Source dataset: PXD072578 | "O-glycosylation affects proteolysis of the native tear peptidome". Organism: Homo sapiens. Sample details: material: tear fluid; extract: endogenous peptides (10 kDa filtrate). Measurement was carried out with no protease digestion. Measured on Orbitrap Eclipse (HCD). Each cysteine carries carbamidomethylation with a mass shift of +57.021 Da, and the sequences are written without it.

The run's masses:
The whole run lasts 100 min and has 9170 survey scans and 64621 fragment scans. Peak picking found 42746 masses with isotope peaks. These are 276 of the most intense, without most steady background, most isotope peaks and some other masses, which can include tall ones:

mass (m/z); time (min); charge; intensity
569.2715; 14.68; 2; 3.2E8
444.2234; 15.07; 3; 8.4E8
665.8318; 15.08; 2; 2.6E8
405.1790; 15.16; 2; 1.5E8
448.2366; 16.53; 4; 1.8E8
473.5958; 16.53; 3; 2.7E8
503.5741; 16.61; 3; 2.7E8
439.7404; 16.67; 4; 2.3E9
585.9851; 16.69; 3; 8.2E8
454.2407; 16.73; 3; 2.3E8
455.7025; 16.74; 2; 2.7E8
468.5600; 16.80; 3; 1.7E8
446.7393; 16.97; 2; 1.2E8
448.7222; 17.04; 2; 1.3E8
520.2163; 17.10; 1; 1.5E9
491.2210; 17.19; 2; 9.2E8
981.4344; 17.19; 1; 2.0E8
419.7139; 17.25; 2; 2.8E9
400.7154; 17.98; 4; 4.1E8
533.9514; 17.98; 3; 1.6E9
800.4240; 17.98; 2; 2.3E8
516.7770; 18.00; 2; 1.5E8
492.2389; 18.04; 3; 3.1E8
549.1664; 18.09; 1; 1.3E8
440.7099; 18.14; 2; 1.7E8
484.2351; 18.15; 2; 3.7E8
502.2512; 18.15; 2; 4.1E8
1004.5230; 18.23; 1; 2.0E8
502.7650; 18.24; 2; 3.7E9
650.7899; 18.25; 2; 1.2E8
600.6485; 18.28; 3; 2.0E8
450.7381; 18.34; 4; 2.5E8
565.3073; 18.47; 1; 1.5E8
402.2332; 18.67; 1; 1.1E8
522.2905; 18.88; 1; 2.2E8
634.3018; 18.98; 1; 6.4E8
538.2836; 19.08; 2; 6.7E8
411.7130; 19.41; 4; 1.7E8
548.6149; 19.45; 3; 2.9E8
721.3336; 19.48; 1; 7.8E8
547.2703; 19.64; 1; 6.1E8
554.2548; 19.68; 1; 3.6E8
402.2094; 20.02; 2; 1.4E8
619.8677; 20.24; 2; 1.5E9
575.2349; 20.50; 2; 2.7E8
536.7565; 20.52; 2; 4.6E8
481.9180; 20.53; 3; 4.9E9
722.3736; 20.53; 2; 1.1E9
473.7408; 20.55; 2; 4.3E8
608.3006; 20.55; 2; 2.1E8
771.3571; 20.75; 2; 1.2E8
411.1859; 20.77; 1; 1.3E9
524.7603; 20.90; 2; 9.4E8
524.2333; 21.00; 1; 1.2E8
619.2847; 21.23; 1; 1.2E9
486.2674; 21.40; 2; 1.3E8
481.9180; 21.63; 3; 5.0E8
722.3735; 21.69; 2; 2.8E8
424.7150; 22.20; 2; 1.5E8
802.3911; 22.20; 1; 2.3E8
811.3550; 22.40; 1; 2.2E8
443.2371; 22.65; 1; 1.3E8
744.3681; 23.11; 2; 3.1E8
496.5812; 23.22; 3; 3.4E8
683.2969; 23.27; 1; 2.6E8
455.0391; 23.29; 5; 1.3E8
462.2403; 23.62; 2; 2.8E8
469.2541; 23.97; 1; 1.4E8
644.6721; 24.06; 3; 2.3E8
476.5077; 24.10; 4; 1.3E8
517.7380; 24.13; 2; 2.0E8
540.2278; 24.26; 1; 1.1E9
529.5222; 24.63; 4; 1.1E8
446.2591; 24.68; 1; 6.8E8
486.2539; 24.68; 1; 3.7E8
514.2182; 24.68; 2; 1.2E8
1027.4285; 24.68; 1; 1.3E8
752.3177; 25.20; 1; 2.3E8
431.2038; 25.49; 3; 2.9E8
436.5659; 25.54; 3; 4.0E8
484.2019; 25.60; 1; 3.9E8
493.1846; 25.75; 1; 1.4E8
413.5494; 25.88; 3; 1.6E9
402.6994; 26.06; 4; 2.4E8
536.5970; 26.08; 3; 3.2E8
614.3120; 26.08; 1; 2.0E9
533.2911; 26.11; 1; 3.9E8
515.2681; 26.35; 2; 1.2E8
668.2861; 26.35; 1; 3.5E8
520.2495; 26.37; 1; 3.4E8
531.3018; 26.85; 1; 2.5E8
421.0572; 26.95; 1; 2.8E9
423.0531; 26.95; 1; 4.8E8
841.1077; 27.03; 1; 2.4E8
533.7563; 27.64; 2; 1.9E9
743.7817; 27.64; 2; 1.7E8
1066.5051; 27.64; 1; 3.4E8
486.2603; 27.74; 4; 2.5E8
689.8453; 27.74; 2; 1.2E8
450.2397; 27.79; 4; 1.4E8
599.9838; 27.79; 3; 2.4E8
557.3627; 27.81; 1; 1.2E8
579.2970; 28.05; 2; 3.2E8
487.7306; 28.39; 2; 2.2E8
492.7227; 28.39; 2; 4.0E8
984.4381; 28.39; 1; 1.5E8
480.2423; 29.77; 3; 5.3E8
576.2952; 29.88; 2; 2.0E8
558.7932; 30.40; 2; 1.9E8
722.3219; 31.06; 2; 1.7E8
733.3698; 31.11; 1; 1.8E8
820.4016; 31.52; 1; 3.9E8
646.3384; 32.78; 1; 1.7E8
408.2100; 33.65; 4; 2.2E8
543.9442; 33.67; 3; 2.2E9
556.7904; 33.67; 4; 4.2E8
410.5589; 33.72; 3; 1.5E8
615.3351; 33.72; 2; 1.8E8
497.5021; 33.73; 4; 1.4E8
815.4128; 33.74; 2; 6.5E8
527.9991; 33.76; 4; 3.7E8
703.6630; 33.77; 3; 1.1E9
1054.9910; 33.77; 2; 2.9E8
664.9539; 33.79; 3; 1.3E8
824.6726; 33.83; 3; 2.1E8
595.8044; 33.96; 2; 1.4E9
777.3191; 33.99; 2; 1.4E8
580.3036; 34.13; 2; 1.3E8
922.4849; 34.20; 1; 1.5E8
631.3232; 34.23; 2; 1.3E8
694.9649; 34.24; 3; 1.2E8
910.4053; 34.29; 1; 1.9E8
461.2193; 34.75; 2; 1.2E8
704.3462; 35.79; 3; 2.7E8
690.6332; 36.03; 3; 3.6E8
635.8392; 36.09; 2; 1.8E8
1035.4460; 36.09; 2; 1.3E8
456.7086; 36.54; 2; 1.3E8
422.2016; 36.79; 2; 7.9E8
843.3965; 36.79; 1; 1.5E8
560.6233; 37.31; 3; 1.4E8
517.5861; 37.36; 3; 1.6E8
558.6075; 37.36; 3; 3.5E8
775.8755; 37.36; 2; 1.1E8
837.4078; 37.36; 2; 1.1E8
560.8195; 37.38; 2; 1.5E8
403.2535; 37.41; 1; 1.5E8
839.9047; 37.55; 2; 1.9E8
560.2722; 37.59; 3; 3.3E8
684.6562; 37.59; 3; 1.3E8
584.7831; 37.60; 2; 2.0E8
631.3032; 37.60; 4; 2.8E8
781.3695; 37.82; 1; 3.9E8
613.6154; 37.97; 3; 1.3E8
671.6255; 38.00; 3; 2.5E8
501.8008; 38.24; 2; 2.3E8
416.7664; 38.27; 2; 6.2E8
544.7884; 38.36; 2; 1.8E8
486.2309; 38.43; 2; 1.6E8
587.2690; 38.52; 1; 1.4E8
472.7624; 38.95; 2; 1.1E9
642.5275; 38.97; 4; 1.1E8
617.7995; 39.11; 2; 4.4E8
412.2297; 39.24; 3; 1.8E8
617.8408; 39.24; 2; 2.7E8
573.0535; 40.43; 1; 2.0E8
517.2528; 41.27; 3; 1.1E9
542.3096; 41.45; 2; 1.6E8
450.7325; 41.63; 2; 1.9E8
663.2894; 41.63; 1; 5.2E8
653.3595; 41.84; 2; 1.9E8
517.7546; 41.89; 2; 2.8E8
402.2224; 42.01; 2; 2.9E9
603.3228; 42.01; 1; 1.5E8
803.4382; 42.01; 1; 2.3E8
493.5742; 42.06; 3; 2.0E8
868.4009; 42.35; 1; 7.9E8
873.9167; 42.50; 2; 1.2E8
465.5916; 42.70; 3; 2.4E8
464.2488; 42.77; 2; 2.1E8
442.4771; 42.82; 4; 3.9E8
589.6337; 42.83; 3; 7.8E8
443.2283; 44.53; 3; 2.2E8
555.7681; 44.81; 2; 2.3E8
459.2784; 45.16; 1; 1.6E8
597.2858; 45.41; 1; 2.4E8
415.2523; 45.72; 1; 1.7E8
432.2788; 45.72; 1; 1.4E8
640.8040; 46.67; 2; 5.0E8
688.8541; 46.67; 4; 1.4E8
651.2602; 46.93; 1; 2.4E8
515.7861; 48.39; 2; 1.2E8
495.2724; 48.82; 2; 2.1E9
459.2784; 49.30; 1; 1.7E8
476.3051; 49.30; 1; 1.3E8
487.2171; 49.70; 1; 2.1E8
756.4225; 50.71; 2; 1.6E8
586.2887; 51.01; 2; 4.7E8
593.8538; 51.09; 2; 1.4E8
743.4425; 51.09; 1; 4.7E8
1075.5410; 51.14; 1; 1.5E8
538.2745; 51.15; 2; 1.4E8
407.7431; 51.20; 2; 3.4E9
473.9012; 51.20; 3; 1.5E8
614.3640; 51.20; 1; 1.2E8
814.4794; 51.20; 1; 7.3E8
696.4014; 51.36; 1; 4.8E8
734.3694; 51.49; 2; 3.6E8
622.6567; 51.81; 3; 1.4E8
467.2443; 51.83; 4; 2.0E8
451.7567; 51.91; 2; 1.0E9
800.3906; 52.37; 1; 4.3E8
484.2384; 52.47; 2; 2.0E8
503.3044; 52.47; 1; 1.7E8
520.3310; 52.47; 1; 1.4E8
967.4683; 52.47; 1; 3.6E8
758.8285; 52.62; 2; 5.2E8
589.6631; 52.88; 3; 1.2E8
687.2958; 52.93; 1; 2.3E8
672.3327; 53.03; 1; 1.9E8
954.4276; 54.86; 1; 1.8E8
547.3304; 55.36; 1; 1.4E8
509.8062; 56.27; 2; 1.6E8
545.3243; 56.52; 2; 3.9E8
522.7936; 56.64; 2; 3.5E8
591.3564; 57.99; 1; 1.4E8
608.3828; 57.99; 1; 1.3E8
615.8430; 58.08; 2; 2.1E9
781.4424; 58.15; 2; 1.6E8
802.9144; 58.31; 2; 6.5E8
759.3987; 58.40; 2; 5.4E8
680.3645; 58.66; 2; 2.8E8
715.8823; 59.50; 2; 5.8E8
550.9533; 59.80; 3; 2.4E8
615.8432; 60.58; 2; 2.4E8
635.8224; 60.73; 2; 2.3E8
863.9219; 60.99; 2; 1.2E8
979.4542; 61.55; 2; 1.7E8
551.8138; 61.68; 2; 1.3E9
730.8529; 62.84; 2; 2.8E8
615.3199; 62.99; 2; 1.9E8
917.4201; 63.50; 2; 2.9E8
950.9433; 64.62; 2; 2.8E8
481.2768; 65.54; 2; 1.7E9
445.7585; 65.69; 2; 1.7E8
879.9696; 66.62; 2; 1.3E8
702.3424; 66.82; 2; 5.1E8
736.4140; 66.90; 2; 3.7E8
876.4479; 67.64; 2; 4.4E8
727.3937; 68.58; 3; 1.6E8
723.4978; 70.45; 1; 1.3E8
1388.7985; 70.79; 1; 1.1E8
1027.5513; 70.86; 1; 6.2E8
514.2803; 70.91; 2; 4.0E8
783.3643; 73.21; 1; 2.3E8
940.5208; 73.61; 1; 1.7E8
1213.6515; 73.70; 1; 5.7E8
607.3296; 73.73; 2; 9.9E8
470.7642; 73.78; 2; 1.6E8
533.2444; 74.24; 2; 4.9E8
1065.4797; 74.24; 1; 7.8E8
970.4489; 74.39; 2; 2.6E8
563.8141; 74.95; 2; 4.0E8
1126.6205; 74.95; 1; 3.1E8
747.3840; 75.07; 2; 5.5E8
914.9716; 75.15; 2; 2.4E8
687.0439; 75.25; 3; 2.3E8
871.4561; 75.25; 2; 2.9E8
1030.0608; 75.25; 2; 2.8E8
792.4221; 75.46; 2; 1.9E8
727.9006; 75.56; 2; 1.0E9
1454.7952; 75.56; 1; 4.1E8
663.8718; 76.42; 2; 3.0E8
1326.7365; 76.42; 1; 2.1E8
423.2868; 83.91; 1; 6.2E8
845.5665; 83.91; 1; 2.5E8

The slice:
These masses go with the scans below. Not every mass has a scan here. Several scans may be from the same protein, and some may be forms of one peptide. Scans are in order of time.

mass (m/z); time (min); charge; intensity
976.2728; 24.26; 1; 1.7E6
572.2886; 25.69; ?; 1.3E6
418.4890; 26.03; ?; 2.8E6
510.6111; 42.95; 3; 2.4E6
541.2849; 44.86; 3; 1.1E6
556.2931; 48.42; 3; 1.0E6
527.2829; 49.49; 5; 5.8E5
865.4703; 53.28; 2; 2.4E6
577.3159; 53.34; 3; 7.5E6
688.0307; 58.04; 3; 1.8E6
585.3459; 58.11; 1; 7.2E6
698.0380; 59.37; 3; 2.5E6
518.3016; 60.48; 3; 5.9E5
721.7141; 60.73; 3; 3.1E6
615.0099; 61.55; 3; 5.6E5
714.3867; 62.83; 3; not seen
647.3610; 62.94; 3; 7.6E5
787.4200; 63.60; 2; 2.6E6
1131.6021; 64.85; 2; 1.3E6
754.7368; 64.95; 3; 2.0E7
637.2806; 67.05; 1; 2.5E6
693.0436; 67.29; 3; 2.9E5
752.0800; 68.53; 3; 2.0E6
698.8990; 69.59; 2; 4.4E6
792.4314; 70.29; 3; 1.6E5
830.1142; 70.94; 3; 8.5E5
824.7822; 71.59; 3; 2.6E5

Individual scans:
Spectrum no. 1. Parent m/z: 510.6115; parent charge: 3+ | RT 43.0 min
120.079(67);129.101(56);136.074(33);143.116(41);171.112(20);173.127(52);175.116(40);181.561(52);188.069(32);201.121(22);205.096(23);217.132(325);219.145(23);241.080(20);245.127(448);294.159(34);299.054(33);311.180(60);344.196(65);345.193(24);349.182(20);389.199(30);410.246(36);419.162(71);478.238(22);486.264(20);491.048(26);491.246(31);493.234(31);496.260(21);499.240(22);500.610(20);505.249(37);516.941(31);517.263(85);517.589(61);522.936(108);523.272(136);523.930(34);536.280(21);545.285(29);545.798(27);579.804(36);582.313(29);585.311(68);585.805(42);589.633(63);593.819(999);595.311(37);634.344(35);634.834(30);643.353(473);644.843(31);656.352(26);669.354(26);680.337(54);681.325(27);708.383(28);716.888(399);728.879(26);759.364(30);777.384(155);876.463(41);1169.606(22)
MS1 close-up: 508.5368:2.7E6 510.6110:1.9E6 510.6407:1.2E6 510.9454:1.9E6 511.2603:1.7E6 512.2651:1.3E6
Matched peaks:
ion	m/z
y1 +R	175.116
y4 +SFS	496.260
y6 +PS	680.337
y7 +P	777.384
y7++	389.199
y8 +V	876.463
y10++ +GR	545.285
y11++ +P	593.819
y12++ +V	643.353
y13++ +F	716.888
b2 +PF	245.127
b3 +V	344.196
b12++	634.834
y4-H2O	478.238
y7-H2O	759.364
y10-H2O++	536.280
y11-NH3	1169.606
y11-NH3++	585.311
y12-H2O++	634.344
y13-NH3++	708.383
b13-H2O++	669.354
a2	217.132
internal-PGR	311.180
imm. F	120.079
Putative peptide: PFVPGRVPPSSFSR
Estimated probability: 99%
From: Opiorphin prepropeptide (OPRPN, Q99935)

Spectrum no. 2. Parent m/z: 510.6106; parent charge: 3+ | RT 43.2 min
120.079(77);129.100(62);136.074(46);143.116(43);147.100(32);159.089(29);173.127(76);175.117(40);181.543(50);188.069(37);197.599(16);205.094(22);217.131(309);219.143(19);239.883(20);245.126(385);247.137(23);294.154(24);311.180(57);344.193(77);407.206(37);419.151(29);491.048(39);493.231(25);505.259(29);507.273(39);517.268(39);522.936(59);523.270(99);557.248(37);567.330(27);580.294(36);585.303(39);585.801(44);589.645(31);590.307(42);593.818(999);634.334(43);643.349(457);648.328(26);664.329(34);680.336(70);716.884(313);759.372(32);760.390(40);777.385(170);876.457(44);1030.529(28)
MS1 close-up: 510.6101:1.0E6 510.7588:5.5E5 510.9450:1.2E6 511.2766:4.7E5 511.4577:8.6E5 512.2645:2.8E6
The same precursor as scan 1 and at about the same time. Recurring here: that scan's b3, y1, y6, y7, y8, y11++, y12++ and y13++.
Matched peaks:
ion	m/z
y1 +R	175.117
y6	680.336
y7 +P	777.385
y8 +V	876.457
y11++ +PGR	593.818
y12++ +V	643.349
y13++ +F	716.884
b2 +PF	245.126
b3 +V	344.193
y7-H2O	759.372
y11-NH3++	585.303
y12-H2O++	634.334
a2	217.131
internal-PGR	311.180
imm. F	120.079
y11-NH3++ isotope	585.801
Putative peptide: PFVPGRVPPSSFSR
Estimated probability: 99%
From: Opiorphin prepropeptide (OPRPN, Q99935)

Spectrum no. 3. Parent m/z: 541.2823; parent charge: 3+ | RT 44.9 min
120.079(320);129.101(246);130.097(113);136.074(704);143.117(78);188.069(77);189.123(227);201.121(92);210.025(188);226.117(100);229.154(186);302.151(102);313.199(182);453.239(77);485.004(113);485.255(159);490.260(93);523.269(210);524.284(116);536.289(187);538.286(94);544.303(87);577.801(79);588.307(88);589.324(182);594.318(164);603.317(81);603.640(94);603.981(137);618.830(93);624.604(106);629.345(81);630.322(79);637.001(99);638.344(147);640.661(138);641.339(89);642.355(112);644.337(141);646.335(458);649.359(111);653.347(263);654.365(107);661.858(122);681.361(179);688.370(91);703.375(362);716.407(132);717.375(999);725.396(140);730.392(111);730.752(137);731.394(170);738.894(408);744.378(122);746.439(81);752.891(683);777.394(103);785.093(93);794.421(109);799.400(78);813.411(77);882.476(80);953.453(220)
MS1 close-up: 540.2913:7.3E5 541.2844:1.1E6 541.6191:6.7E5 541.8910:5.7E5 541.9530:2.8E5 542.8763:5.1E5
Matched peaks:
ion	m/z
y2 +AV	189.123
y7	794.421
b3 +GRV	313.199
b7	681.361
b10++ +FSR	536.289
b12++ +FS	653.347
b13++ +Q	717.375
b14++ +A	752.891
y7-NH3	777.394
y12-H2O++	646.335
b12-H2O++	644.337
b14-NH3++	744.378
imm. F	120.079
Putative peptide: GRVPPSSFSRFSQAV
Estimated probability: 98%
From: Opiorphin prepropeptide (OPRPN, Q99935)

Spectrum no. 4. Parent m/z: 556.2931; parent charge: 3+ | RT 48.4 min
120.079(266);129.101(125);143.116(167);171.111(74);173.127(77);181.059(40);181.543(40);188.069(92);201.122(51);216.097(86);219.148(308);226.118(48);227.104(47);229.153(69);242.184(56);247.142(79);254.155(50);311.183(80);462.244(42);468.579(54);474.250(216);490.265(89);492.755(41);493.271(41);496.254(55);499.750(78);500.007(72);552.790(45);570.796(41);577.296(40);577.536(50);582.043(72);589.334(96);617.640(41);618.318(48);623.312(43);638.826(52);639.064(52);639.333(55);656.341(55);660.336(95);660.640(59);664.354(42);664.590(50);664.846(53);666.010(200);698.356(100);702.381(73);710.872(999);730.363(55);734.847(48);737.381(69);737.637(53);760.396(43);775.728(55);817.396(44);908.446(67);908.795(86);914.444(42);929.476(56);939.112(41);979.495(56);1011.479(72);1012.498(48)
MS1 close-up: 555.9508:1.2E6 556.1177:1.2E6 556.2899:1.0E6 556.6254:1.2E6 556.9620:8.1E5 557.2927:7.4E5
Matched peaks:
ion	m/z
y4	496.254
y6 +SF	730.363
y7 +S	817.396
y8 +P	914.444
y9 +P	1011.479
y13++	710.872
y13+++	474.250
y14++ +V	760.396
b2 +FV	247.142
a2	219.148
internal-PGR	311.183
imm. F	120.079
Putative peptide: FVPGRVPPSSFSRFS
Estimated probability: 99%
From: Opiorphin prepropeptide (OPRPN, Q99935)

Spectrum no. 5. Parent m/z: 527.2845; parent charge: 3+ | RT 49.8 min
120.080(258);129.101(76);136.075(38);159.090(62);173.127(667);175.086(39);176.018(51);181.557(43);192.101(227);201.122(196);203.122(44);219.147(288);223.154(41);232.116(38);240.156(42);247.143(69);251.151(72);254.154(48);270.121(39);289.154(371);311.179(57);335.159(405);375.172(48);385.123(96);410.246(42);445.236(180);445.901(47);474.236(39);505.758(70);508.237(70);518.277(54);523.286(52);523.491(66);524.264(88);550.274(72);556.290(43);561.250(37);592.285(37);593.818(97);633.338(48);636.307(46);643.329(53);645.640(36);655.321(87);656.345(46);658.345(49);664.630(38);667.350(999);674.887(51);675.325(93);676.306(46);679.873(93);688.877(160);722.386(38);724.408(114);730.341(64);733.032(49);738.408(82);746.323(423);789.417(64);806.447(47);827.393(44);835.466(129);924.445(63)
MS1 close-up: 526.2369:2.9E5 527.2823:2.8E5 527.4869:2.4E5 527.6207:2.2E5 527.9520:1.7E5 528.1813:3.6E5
Compared with scan 4, the neutral mass is about 87.03 Da lighter. Recurring here: that scan's b2. Shifted by that mass, divided by the ion's charge: scan 4's y6 to 643.329 (y5 here), y9 to 924.445 (y8 here), y13++ to 667.350 (y12++ here), y13+++ to 445.236 (y12+++ here).
Matched peaks:
ion	m/z
y4	556.290
y5 +S	643.329
y6 +S	730.341
y7 +P	827.393
y8 +P	924.445
y12++	667.350
y12+++	445.236
b2 +FV	247.143
y12-H2O++	658.345
a2	219.147
internal-PGR	311.179
internal-VPGR	410.246
imm. F	120.080
Putative peptide: FVPGRVPPSSFSRF
Estimated probability: 90%
From: Opiorphin prepropeptide (OPRPN, Q99935)

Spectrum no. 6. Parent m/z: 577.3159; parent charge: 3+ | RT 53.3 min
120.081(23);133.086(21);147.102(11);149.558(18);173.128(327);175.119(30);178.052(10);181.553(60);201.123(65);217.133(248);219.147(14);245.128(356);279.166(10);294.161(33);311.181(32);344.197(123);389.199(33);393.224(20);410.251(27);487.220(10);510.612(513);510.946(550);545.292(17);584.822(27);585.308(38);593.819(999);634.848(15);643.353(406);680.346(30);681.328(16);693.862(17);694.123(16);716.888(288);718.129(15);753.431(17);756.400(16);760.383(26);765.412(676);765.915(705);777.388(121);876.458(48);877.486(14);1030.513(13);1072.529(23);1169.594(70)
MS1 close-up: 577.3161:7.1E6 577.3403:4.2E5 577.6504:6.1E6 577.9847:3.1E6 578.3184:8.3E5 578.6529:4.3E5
Compared with scan 1, this peptide measures about 200.11 Da heavier. The peaks in common include that scan's y1, y7, y7++, y8, y10++, y11++, y12++ and y13++.
Matched peaks:
ion	m/z
y1 +R	175.119
y7	777.388
y7++	389.199
y8 +V	876.458
y10++ +GR	545.292
y11++ +P	593.819
y12++ +V	643.353
y13++ +F	716.888
y14++ +P	765.412
y14+++	510.612
b2 +SL	201.123
y2-NH3	245.128
y11-NH3	1169.594
y11-H2O++	584.822
y11-NH3++	585.308
y12-NH3++	634.848
y14-H2O++	756.400
a2	173.128
internal-PGR	311.181
internal-PFV	344.197
internal-VPGR	410.251
imm. F	120.081
y14+++ isotope	510.946
y14++ isotope	765.915
Putative peptide: SLPFVPGRVPPSSFSR
Estimated probability: 99%
From: Opiorphin prepropeptide (OPRPN, Q99935)

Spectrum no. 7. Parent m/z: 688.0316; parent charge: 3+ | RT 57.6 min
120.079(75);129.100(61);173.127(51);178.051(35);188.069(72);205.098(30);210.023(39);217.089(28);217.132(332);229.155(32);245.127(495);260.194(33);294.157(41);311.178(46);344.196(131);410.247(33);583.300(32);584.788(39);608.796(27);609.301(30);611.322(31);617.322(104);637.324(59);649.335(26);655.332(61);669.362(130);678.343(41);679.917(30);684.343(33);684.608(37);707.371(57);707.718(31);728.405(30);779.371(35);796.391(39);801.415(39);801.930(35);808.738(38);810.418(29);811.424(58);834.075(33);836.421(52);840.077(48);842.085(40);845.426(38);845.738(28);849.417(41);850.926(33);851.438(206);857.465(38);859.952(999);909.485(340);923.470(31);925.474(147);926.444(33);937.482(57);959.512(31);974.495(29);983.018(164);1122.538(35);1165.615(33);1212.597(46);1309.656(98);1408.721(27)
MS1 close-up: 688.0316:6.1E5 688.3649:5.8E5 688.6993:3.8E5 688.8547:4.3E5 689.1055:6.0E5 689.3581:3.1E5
Against scan 1, the neutral mass is about 532.26 Da heavier. The peaks in common include that scan's b2 and b3. Shifted by that mass, divided by the ion's charge: that scan's y6 to 1212.597 (y11 here), y7 to 1309.656 (y12 here), y7++ to 655.332 (y12++ here), y8 to 1408.721 (y13 here), y10++ to 811.424 (y15++ here).
Matched peaks:
ion	m/z
y11	1212.597
y12 +P	1309.656
y12++	655.332
y13 +V	1408.721
y15++ +GR	811.424
y16++ +P	859.952
y17++ +V	909.485
y18++ +F	983.018
b2 +PF	245.127
b3 +V	344.196
b17++	937.482
y8-H2O	923.470
y16-NH3++	851.438
y18-NH3++	974.495
a2	217.132
internal-VPGR	410.247
imm. F	120.079
Putative peptide: PFVPGRVPPSSFSRFSQAV
Estimated probability: 99%
From: Opiorphin prepropeptide (OPRPN, Q99935)

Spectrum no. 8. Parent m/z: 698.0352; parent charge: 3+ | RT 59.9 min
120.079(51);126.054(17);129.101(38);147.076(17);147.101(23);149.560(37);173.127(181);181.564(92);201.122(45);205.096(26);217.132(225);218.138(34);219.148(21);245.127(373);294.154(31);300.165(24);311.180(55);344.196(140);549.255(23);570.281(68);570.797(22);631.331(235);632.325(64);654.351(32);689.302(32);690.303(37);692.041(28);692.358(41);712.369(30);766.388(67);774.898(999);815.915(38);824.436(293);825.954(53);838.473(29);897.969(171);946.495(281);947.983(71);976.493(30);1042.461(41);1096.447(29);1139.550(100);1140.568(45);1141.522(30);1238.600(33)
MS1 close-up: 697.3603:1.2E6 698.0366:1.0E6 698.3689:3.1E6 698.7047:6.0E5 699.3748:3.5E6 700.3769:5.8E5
Against scan 6, the neutral mass is about 362.16 Da heavier. Recurring here: that scan's b2. Moved by the same mass, divided by the ion's charge: that scan's y7 to 1139.550 (y10 here), y7++ to 570.281 (y10++ here), y8 to 1238.600 (y11 here), y11++ to 774.898 (y14++ here), y12++ to 824.436 (y15++ here).
Matched peaks:
ion	m/z
y1 +Q	147.076
y10	1139.550
y10++	570.281
y11 +V	1238.600
y14++ +PGR	774.898
y15++ +V	824.436
y16++ +F	897.969
y17++ +P	946.495
y17+++	631.331
b2 +SL	201.122
y14-NH3++	766.388
y15-NH3++	815.915
a2	173.127
precursor-H2O+++	692.041
precursor-NH3+++	692.358
internal-PF-CO	217.132
internal-PF	245.127
internal-PGR	311.180
internal-PFV	344.196
imm. F	120.079
internal-PF-CO isotope	218.138
Putative peptide: SLPFVPGRVPPSSFSRFSQ
Estimated probability: 90%
From: Opiorphin prepropeptide (OPRPN, Q99935)

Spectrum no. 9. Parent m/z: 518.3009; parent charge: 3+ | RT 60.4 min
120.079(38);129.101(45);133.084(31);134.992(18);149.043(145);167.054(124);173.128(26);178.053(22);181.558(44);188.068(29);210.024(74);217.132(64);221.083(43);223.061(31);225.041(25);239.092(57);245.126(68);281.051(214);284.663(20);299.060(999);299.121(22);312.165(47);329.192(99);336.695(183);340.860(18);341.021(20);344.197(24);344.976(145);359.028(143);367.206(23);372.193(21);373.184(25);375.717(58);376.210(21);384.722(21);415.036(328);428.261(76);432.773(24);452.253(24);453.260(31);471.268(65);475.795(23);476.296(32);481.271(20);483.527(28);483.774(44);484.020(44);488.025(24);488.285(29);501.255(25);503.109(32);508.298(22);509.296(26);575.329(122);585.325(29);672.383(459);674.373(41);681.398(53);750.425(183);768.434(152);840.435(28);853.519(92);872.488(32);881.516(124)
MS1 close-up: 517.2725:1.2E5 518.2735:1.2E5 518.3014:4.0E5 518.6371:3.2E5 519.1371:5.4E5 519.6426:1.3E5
Matched peaks:
ion	m/z
y3 +PGR	329.192
y4 +V	428.261
y5 +F	575.329
y6 +P	672.383
y6++	336.695
y8 +SL	872.488
b4	471.268
b5++ +P	284.663
b6 +L	681.398
b7 +S	768.434
b7++	384.722
b8 +L	881.516
y3-NH3	312.165
b3-NH3	367.206
b4-H2O	453.260
b7-H2O	750.425
b7-H2O++	375.717
b7-NH3++	376.210
b9-NH3++	481.271
a8	853.519
internal-PFV	344.197
imm. F	120.079
Putative peptide: RLNSPLSLPFVPGR
Estimated probability: 99%
From: Opiorphin prepropeptide (OPRPN, Q99935)

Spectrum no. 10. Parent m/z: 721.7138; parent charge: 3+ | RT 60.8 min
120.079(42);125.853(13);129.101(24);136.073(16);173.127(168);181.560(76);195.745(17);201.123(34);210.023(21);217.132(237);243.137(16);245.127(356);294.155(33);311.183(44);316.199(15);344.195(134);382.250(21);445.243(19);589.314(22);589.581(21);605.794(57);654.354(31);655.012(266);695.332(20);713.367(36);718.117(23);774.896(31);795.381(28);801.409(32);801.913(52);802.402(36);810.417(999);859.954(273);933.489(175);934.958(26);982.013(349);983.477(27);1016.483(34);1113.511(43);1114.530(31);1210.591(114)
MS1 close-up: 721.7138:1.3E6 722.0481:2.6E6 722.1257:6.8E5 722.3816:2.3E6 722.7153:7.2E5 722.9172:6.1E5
Compared with scan 8, this peptide measures about 71.04 Da heavier. Recurring here: that scan's b2. Moved by the same mass, divided by the ion's charge: scan 8's y10 to 1210.591 (y11 here), y10++ to 605.794 (y11++ here), y14++ to 810.417 (y15++ here), y15++ to 859.954 (y16++ here), y16++ to 933.489 (y17++ here).
Matched peaks:
ion	m/z
y9	1016.483
y11 +PP	1210.591
y11++	605.794
y15++	810.417
y16++ +V	859.954
y17++ +F	933.489
y18++ +P	982.013
y18+++	655.012
b2 +SL	201.123
b4 +PF	445.243
y15-H2O++	801.409
y15-NH3++	801.913
a2	173.127
internal-PF-CO	217.132
internal-PF	245.127
internal-PGR	311.183
internal-PFV	344.195
imm. F	120.079
Putative peptide: SLPFVPGRVPPSSFSRFSQA
Estimated probability: 90%
From: Opiorphin prepropeptide (OPRPN, Q99935)

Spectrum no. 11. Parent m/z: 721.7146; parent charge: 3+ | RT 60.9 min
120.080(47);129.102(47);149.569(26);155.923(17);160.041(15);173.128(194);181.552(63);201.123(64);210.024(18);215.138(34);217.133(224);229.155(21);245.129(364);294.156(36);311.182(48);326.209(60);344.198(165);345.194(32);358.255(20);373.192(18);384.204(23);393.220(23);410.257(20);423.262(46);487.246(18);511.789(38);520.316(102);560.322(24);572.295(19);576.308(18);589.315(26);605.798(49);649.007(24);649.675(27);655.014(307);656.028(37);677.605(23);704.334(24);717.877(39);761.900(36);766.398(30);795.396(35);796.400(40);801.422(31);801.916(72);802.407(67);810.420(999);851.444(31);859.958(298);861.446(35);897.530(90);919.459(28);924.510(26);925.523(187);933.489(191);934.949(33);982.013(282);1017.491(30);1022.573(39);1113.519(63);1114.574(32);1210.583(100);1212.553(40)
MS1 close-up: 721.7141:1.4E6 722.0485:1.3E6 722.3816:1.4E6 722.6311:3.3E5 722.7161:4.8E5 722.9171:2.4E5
Same precursor as scan 10 and at about the same time. Recurring here: that scan's b2, y11, y11++, y15++, y16++, y17++, y18++ and y18+++.
Matched peaks:
ion	m/z
y10	1113.519
y11 +P	1210.583
y11++	605.798
y14++ +GRV	761.900
y15++ +P	810.420
y16++ +V	859.958
y17++ +F	933.489
y18++ +P	982.013
y18+++	655.014
b2 +SL	201.123
y15-H2O++	801.422
y15-NH3++	801.916
y16-NH3++	851.444
a2	173.128
internal-PF-CO	217.133
internal-PF	245.129
internal-PGR	311.182
internal-PFV	344.198
imm. F	120.080
Putative peptide: SLPFVPGRVPPSSFSRFSQA
Estimated probability: 90%
From: Opiorphin prepropeptide (OPRPN, Q99935)

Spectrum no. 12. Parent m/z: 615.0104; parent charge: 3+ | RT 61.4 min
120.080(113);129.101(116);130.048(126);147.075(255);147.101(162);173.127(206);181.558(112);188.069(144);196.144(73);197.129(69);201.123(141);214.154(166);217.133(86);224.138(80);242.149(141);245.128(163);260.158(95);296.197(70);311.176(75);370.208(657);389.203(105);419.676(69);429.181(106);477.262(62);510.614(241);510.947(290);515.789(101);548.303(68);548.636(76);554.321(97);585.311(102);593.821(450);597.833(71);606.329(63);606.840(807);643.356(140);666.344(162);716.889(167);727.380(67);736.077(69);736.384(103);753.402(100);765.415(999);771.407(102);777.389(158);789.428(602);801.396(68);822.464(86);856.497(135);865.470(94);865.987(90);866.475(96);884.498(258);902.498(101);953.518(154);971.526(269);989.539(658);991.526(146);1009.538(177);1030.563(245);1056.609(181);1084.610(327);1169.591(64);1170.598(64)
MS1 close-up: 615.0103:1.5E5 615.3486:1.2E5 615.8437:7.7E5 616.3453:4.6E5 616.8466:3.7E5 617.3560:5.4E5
Against scan 6, the neutral mass is about 113.08 Da heavier. The peaks in common include scan 6's y7, y7++, y11++, y12++, y13++, y14++ and y14+++.
Matched peaks:
ion	m/z
y7	777.389
y7++	389.203
y11++	593.821
y12++ +V	643.356
y13++ +F	716.889
y14++ +P	765.415
y14+++	510.614
y16++ +SL	865.470
b2 +LS	201.123
y2-NH3	245.128
y11-NH3++	585.311
b3-H2O	296.197
a2	173.127
imm. F	120.080
y14+++ isotope	510.947
Putative peptide: LSLPFVPGRVPPSSFSR
Estimated probability: 90%
From: Opiorphin prepropeptide (OPRPN, Q99935)

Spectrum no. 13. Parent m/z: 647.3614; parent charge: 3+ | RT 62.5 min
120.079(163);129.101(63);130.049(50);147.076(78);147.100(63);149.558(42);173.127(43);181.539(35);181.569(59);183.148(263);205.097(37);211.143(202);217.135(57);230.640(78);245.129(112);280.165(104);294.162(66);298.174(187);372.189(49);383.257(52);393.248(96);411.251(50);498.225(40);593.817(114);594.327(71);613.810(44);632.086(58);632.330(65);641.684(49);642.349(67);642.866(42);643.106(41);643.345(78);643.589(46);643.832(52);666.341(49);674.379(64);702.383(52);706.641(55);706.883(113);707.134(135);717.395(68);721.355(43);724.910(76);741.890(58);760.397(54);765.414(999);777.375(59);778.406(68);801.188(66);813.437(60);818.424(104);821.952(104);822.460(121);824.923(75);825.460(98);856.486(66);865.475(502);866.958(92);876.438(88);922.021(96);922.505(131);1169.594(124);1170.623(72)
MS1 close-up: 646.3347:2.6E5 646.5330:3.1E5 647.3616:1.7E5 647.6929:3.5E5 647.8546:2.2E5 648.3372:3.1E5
Compared with scan 12, this peptide measures about 97.05 Da heavier. The peaks in common include that scan's y7, y11++, y12++, y14++ and y16++. Moved by the same mass: scan 12's b2 to 298.174 (b3 here).
Matched peaks:
ion	m/z
y7	777.375
y8 +V	876.438
y11++ +PGR	593.817
y12++ +V	643.345
y14++ +PF	765.414
y15++ +L	821.952
y16++ +S	865.475
y17++ +L	922.021
b2 +PL	211.143
b3 +S	298.174
b4 +L	411.251
y2-NH3	245.129
y11-NH3	1169.594
y15-NH3++	813.437
b3-H2O	280.165
b4-H2O	393.248
a2	183.148
precursor-NH3+++	641.684
imm. F	120.079
y15++ isotope	822.460
Putative peptide: PLSLPFVPGRVPPSSFSR
Estimated probability: 90%
From: Opiorphin prepropeptide (OPRPN, Q99935)

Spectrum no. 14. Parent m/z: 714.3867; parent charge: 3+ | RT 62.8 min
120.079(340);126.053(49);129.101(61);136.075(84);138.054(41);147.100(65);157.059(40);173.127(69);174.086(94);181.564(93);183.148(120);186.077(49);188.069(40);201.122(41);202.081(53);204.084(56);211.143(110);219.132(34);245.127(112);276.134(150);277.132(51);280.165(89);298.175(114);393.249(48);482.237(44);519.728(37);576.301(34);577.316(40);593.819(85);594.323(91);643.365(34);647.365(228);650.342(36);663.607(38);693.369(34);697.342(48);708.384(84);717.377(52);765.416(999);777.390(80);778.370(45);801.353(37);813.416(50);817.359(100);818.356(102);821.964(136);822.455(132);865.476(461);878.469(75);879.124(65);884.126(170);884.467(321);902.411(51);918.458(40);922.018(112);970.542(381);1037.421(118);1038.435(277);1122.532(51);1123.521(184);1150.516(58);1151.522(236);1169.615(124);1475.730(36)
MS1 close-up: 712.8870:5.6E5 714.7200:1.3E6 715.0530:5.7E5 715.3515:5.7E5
Relative to scan 13, the neutral mass is about 201.08 Da heavier. The peaks in common include that scan's y7, y11++, y14++, y15++, y16++ and y17++.
Matched peaks:
ion	m/z
y7	777.390
y11++	593.819
y14++ +PFV	765.416
y15++ +L	821.964
y16++ +S	865.476
y17++ +L	922.018
y18++ +P	970.542
y18+++	647.365
b2 +NS	202.081
y2-NH3	245.127
y11-NH3	1169.615
b6-H2O	594.323
a2	174.086
precursor-H2O+++	708.384
internal-LS-CO	173.127
internal-PL-CO	183.148
internal-LS	201.122
internal-PL	211.143
internal-SPL-H2O	280.165
internal-SPL	298.175
imm. F	120.079
Putative peptide: NSPLSLPFVPGRVPPSSFSR
Estimated probability: 90%
From: Opiorphin prepropeptide (OPRPN, Q99935)

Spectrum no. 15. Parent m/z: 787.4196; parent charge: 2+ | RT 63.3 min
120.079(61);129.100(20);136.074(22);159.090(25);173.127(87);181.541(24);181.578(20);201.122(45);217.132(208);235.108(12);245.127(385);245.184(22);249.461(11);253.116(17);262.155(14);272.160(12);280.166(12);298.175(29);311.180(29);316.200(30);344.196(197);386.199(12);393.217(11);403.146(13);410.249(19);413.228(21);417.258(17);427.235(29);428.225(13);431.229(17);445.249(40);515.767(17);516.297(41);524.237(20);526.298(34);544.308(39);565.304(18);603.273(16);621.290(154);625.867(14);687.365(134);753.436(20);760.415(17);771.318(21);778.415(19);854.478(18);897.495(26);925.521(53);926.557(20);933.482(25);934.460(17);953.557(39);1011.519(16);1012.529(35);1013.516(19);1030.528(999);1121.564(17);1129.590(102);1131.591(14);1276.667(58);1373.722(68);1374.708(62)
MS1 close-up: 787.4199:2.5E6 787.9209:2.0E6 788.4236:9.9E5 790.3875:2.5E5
Relative to scan 6, the neutral mass is about 156.10 Da lighter. The peaks in common include scan 6's b2. Shifted by that mass, divided by the ion's charge: scan 6's y7 to 621.290 (y6 here), y11++ to 515.767 (y10++ here), y12++ to 565.304 (y11++ here), y14++ to 687.365 (y13++ here).
Matched peaks:
ion	m/z
y2 +FS	253.116
y5 +PSS	524.237
y6 +P	621.290
y9 +GRV	933.482
y10 +P	1030.528
y10++	515.767
y11 +V	1129.590
y11++	565.304
y12 +F	1276.667
y13 +P	1373.722
y13++	687.365
b2 +SL	201.122
b3 +P	298.175
b4 +F	445.249
b5 +V	544.308
b8 +PGR	854.478
b9 +V	953.557
y2-H2O	235.108
y6-H2O	603.273
y10-H2O	1012.529
y10-NH3	1013.516
b3-H2O	280.166
b4-H2O	427.235
b5-H2O	526.298
a2	173.127
precursor-H2O++	778.415
internal-PF-CO	217.132
internal-PF	245.127
internal-PGR	311.180
internal-PFV	344.196
internal-VPGR	410.249
imm. F	120.079
Putative peptide: SLPFVPGRVPPSSFS
Estimated probability: 99%
From: Opiorphin prepropeptide (OPRPN, Q99935)

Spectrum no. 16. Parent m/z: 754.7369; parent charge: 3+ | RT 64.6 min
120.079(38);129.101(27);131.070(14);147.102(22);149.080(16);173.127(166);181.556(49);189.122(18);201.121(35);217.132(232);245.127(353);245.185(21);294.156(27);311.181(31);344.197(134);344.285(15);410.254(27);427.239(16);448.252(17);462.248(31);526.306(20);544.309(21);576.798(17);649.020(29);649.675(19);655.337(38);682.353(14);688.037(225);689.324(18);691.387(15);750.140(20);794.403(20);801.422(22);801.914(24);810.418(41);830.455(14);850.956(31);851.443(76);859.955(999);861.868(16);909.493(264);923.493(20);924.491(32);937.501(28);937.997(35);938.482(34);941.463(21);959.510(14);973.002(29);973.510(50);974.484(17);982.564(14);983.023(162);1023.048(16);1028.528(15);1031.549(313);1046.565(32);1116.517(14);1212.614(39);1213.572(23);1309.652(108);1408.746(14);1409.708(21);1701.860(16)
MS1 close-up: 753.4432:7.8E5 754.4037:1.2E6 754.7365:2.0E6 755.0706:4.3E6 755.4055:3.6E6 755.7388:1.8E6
Relative to scan 11, this peptide measures about 99.07 Da heavier. Recurring here: that scan's b2. Shifted by that mass, divided by the ion's charge: that scan's y11 to 1309.652 (y12 here), y11++ to 655.337 (y12++ here), y15++ to 859.955 (y16++ here), y16++ to 909.493 (y17++ here), y17++ to 983.023 (y18++ here).
Matched peaks:
ion	m/z
y2 +AV	189.122
y7	794.403
y9 +SF	1028.528
y11 +PS	1212.614
y12 +P	1309.652
y12++	655.337
y13 +V	1408.746
y16++ +PGR	859.955
y17++ +V	909.493
y18++ +F	983.023
y19++ +P	1031.549
y19+++	688.037
b2 +SL	201.121
b5 +PFV	544.309
b18++	973.510
y8-H2O++	462.248
y16-NH3	1701.860
y16-H2O++	850.956
y16-NH3++	851.443
y19-NH3++	1023.048
b4-H2O	427.239
b5-H2O	526.306
a2	173.127
internal-PF-CO	217.132
internal-PF	245.127
internal-PGR	311.181
internal-PFV	344.197
internal-VPGR	410.254
imm. F	120.079
Putative peptide: SLPFVPGRVPPSSFSRFSQAV
Estimated probability: 99%
From: Opiorphin prepropeptide (OPRPN, Q99935)

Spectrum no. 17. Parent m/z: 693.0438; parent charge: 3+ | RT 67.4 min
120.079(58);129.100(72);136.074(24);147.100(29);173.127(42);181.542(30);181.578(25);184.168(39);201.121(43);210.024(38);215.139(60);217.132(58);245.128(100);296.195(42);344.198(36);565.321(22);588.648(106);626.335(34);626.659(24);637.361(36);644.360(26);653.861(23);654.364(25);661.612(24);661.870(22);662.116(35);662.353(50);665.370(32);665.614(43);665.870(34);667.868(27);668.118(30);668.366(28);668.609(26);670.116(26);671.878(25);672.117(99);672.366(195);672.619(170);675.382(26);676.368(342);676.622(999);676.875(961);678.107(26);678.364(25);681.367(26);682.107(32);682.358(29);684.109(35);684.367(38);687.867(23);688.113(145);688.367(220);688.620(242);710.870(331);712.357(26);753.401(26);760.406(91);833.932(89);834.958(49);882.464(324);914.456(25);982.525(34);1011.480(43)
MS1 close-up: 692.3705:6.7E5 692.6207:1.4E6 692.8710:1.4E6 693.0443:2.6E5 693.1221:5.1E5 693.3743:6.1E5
Against scan 12, this peptide measures about 234.10 Da heavier. The peaks in common include scan 12's b2. Shifted by that mass, divided by the ion's charge: that scan's y7 to 1011.480 (y9 here), y11++ to 710.870 (y13++ here), y12++ to 760.406 (y14++ here), y13++ to 833.932 (y15++ here), y14++ to 882.464 (y16++ here).
Matched peaks:
ion	m/z
y9	1011.480
y12++ +GRV	662.353
y13++ +P	710.870
y14++ +V	760.406
y15++ +F	833.932
y16++ +P	882.464
y16+++	588.648
y18++ +SL	982.525
b2 +LS	201.121
b16++	834.958
b3-H2O	296.195
b13-NH3++	665.870
a2	173.127
internal-PFV	344.198
imm. F	120.079
Putative peptide: LSLPFVPGRVPPSSFSRFS
Estimated probability: 99%
From: Opiorphin prepropeptide (OPRPN, Q99935)

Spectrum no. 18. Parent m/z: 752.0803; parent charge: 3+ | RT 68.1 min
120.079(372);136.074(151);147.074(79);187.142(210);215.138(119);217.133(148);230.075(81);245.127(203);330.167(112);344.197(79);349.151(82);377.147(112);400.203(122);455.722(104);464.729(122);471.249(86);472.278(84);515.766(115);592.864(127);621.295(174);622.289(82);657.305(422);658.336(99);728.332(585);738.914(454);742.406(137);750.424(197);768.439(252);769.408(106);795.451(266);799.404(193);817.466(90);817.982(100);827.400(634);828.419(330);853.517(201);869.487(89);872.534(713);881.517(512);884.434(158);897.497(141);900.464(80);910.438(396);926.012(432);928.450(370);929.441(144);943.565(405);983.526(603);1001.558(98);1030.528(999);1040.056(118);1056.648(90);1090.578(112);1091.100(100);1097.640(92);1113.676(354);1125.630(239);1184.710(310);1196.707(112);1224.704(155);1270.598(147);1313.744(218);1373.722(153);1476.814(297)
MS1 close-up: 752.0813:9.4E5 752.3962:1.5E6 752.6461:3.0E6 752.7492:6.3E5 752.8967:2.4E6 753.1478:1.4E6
Against scan 15, the neutral mass is about 680.39 Da heavier. Shared peaks include scan 15's y6, y10, y10++ and y13. Moved by the same mass: that scan's b2 to 881.517 (b8 here), b4 to 1125.630 (b10 here), b5 to 1224.704 (b11 here).
Matched peaks:
ion	m/z
y6	621.295
y10	1030.528
y10++	515.766
y13 +PFV	1373.722
b7	768.439
b8 +L	881.517
b10 +PF	1125.630
b11 +V	1224.704
b15++	817.466
b19++	1001.558
b7-H2O	750.424
a8	853.517
a10	1097.640
a11	1196.707
internal-PFV	344.197
imm. F	120.079
Putative peptide: RLNSPLSLPFVPGRVPPSSFS
Estimated probability: 90%
From: Opiorphin prepropeptide (OPRPN, Q99935)

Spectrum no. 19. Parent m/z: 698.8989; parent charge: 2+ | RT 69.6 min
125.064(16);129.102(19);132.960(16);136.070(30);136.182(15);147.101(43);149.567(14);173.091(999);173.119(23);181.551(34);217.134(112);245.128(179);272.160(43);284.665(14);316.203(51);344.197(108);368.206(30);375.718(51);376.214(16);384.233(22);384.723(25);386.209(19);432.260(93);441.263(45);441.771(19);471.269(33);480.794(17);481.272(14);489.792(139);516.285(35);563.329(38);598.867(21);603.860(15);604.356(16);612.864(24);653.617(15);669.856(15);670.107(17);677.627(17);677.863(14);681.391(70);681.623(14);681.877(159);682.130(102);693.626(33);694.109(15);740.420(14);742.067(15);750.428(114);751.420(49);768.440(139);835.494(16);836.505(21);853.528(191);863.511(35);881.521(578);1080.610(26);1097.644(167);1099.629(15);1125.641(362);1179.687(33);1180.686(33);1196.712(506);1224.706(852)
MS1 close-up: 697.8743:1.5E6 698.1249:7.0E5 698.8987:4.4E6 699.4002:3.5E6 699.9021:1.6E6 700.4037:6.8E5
Compared with scan 9, the neutral mass is about 156.10 Da lighter. Recurring here: scan 9's b4, b6, b7, b7++ and b8. Shifted by that mass: scan 9's y3 to 173.091 (y2 here), y4 to 272.160 (y3 here), y6 to 516.285 (y5 here).
Matched peaks:
ion	m/z
y2 +PG	173.091
y3 +V	272.160
y5 +PF	516.285
b3 +RLN	384.233
b4 +S	471.269
b6 +PL	681.391
b7 +S	768.440
b7++	384.723
b8 +L	881.521
b8++	441.263
b9++ +P	489.792
b10 +F	1125.641
b10++	563.329
b11 +V	1224.706
b11++	612.864
b7-H2O	750.428
b7-NH3	751.420
b7-H2O++	375.718
b7-NH3++	376.214
b8-H2O	863.511
b8-H2O++	432.260
b9-H2O++	480.794
b9-NH3++	481.272
b11-H2O++	603.860
b11-NH3++	604.356
a8	853.528
a10	1097.644
a11	1196.712
internal-PF-CO	217.134
internal-PF	245.128
internal-PFV	344.197
Putative peptide: RLNSPLSLPFVPG
Estimated probability: 99%
From: Opiorphin prepropeptide (OPRPN, Q99935)

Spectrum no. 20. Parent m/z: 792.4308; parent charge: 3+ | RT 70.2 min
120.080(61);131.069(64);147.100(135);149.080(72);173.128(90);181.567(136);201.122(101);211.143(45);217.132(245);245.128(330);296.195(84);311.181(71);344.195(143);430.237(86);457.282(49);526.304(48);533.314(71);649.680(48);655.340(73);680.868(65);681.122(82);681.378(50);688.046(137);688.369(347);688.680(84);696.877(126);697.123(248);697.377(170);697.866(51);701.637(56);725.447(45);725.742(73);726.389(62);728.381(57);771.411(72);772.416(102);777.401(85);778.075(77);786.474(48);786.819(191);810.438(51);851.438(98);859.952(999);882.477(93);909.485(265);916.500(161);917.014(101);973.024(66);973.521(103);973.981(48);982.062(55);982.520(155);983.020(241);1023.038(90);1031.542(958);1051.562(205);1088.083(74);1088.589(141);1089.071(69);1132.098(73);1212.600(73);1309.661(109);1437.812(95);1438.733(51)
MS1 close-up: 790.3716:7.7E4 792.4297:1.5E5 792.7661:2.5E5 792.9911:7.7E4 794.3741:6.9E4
Against scan 16, the neutral mass is about 113.08 Da heavier. Recurring here: scan 16's y11, y12, y12++, y16++, y17++, y18++ and y19++.
Matched peaks:
ion	m/z
y11	1212.600
y12 +P	1309.661
y12++	655.340
y16++	859.952
y17++ +V	909.485
y18++ +F	983.020
y19++ +P	1031.542
y20++ +L	1088.083
b2 +LS	201.122
y7-NH3	777.401
y16-NH3++	851.438
y19-NH3++	1023.038
b3-H2O	296.195
a2	173.128
internal-PGR	311.181
internal-PFV	344.195
internal-LPFV	457.282
imm. F	120.080
y20++ isotope	1088.589
Putative peptide: LSLPFVPGRVPPSSFSRFSQAV
Estimated probability: 90%
From: Opiorphin prepropeptide (OPRPN, Q99935)

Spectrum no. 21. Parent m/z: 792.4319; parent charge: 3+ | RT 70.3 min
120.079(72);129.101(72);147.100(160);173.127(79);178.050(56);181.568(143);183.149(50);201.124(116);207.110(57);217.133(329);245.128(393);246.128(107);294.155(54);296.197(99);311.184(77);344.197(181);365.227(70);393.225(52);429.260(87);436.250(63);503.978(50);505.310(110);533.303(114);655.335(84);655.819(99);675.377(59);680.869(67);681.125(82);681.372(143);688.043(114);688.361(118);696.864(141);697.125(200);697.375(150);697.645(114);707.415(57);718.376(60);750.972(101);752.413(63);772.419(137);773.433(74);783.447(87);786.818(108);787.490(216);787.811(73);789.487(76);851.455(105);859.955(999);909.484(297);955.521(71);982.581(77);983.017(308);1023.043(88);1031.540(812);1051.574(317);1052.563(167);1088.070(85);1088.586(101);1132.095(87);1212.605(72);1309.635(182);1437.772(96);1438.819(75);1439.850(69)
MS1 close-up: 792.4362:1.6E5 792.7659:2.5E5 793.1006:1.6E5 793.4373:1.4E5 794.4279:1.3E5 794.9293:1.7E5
Same precursor as scan 20 and at about the same time. The peaks in common include that scan's y11, y12, y12++, y16++, y17++, y18++, y19++ and y20++.
Matched peaks:
ion	m/z
y11	1212.605
y12 +P	1309.635
y12++	655.335
y16++	859.955
y17++ +V	909.484
y18++ +F	983.017
y19++ +P	1031.540
y20++ +L	1088.070
b2 +LS	201.124
y16-NH3++	851.455
y19-NH3++	1023.043
b3-H2O	296.197
a2	173.127
internal-PGR	311.184
internal-PFV	344.197
imm. F	120.079
Putative peptide: LSLPFVPGRVPPSSFSRFSQAV
Estimated probability: 90%
From: Opiorphin prepropeptide (OPRPN, Q99935)

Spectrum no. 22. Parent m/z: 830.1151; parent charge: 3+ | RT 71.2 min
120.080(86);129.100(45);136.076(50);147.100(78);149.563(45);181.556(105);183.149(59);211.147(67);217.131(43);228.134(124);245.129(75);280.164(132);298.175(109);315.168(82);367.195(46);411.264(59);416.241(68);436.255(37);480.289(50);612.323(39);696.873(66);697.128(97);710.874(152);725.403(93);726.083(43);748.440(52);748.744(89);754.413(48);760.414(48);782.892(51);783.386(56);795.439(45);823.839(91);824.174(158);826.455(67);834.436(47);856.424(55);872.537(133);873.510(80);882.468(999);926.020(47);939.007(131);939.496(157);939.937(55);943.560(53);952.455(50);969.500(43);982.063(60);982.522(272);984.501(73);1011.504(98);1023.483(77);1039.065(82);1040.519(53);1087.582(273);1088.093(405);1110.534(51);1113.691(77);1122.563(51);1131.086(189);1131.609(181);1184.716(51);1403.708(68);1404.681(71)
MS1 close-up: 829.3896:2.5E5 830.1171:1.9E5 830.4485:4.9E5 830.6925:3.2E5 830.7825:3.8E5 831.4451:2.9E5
Relative to scan 17, this peptide measures about 411.21 Da heavier. Recurring here: scan 17's y13++, y14++, y16++ and y18++. Shifted by that mass: that scan's b2 to 612.323 (b6 here).
Matched peaks:
ion	m/z
y9	1011.504
y13++	710.874
y14++ +V	760.414
y16++ +PF	882.468
y17++ +L	939.007
y18++ +S	982.522
y19++ +L	1039.065
y20++ +P	1087.582
y21++ +S	1131.086
b2 +LN	228.134
b3 +S	315.168
b6 +PLS	612.323
y13-NH3	1403.708
internal-PF	245.129
internal-SPL-H2O	280.164
internal-SPL	298.175
imm. F	120.080
y20++ isotope	1088.093
Putative peptide: LNSPLSLPFVPGRVPPSSFSRFS
Estimated probability: 90%
From: Opiorphin prepropeptide (OPRPN, Q99935)

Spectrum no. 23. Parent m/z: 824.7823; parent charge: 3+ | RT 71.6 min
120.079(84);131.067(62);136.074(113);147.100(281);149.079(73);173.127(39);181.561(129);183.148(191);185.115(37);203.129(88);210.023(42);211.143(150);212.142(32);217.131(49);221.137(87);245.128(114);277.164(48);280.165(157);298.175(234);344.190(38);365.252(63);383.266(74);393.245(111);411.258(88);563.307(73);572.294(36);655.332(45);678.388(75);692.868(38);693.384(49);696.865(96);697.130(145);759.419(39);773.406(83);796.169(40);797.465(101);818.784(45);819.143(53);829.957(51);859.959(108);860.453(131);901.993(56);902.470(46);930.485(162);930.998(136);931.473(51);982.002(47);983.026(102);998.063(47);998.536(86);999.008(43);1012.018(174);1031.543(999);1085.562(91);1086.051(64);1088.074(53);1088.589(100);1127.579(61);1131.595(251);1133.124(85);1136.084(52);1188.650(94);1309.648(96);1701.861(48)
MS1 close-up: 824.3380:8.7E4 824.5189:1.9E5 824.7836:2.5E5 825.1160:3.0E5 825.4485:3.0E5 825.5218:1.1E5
Relative to scan 21, the neutral mass is about 97.05 Da heavier. The peaks in common include that scan's y12, y12++, y16++, y18++, y19++ and y20++. Shifted by that mass: that scan's b2 to 298.175 (b3 here).
Matched peaks:
ion	m/z
y12	1309.648
y12++	655.332
y16++	859.959
y18++ +FV	983.026
y19++ +P	1031.543
y20++ +L	1088.074
y21++ +S	1131.595
b2 +PL	211.143
b3 +S	298.175
b4 +L	411.258
y16-NH3	1701.861
b3-H2O	280.165
b4-H2O	393.245
a2	183.148
a4	383.266
precursor-H2O+++	818.784
internal-PF-CO	217.131
internal-PF	245.128
imm. F	120.079
y16++ isotope	860.453
Putative peptide: PLSLPFVPGRVPPSSFSRFSQAV
Estimated probability: 90%
From: Opiorphin prepropeptide (OPRPN, Q99935)

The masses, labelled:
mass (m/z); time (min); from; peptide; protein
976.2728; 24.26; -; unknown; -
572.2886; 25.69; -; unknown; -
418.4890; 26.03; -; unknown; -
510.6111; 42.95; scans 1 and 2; PFVPGRVPPSSFSR; OPRPN
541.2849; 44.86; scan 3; GRVPPSSFSRFSQAV; OPRPN
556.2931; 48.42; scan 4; FVPGRVPPSSFSRFS; OPRPN
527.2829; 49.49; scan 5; FVPGRVPPSSFSRF; OPRPN
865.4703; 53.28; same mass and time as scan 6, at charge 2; SLPFVPGRVPPSSFSR; OPRPN
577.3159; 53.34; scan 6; SLPFVPGRVPPSSFSR; OPRPN
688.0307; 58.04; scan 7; PFVPGRVPPSSFSRFSQAV; OPRPN
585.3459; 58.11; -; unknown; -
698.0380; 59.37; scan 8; SLPFVPGRVPPSSFSRFSQ; OPRPN
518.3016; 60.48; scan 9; RLNSPLSLPFVPGR; OPRPN
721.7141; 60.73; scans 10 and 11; SLPFVPGRVPPSSFSRFSQA; OPRPN
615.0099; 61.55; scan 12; LSLPFVPGRVPPSSFSR; OPRPN
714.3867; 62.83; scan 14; NSPLSLPFVPGRVPPSSFSR; OPRPN
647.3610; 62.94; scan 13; PLSLPFVPGRVPPSSFSR; OPRPN
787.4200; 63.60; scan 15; SLPFVPGRVPPSSFS; OPRPN
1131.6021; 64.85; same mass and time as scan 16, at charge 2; SLPFVPGRVPPSSFSRFSQAV; OPRPN
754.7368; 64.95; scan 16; SLPFVPGRVPPSSFSRFSQAV; OPRPN
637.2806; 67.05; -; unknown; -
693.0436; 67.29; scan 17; LSLPFVPGRVPPSSFSRFS; OPRPN
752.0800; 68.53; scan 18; RLNSPLSLPFVPGRVPPSSFS; OPRPN
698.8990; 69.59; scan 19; RLNSPLSLPFVPG; OPRPN
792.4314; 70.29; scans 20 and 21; LSLPFVPGRVPPSSFSRFSQAV; OPRPN
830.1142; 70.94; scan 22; LNSPLSLPFVPGRVPPSSFSRFS; OPRPN
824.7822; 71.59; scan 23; PLSLPFVPGRVPPSSFSRFSQAV; OPRPN

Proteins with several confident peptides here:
- Scans 1, 2, 3, 4, 5, 6, 7, 8, 9, 10, 11, 12, 13, 14, 15, 16, 17, 18, 19, 20, 21, 22 and 23: 20 peptides of Opiorphin prepropeptide (OPRPN, Q99935). These scans cover residues 56-82 of its 248 residues.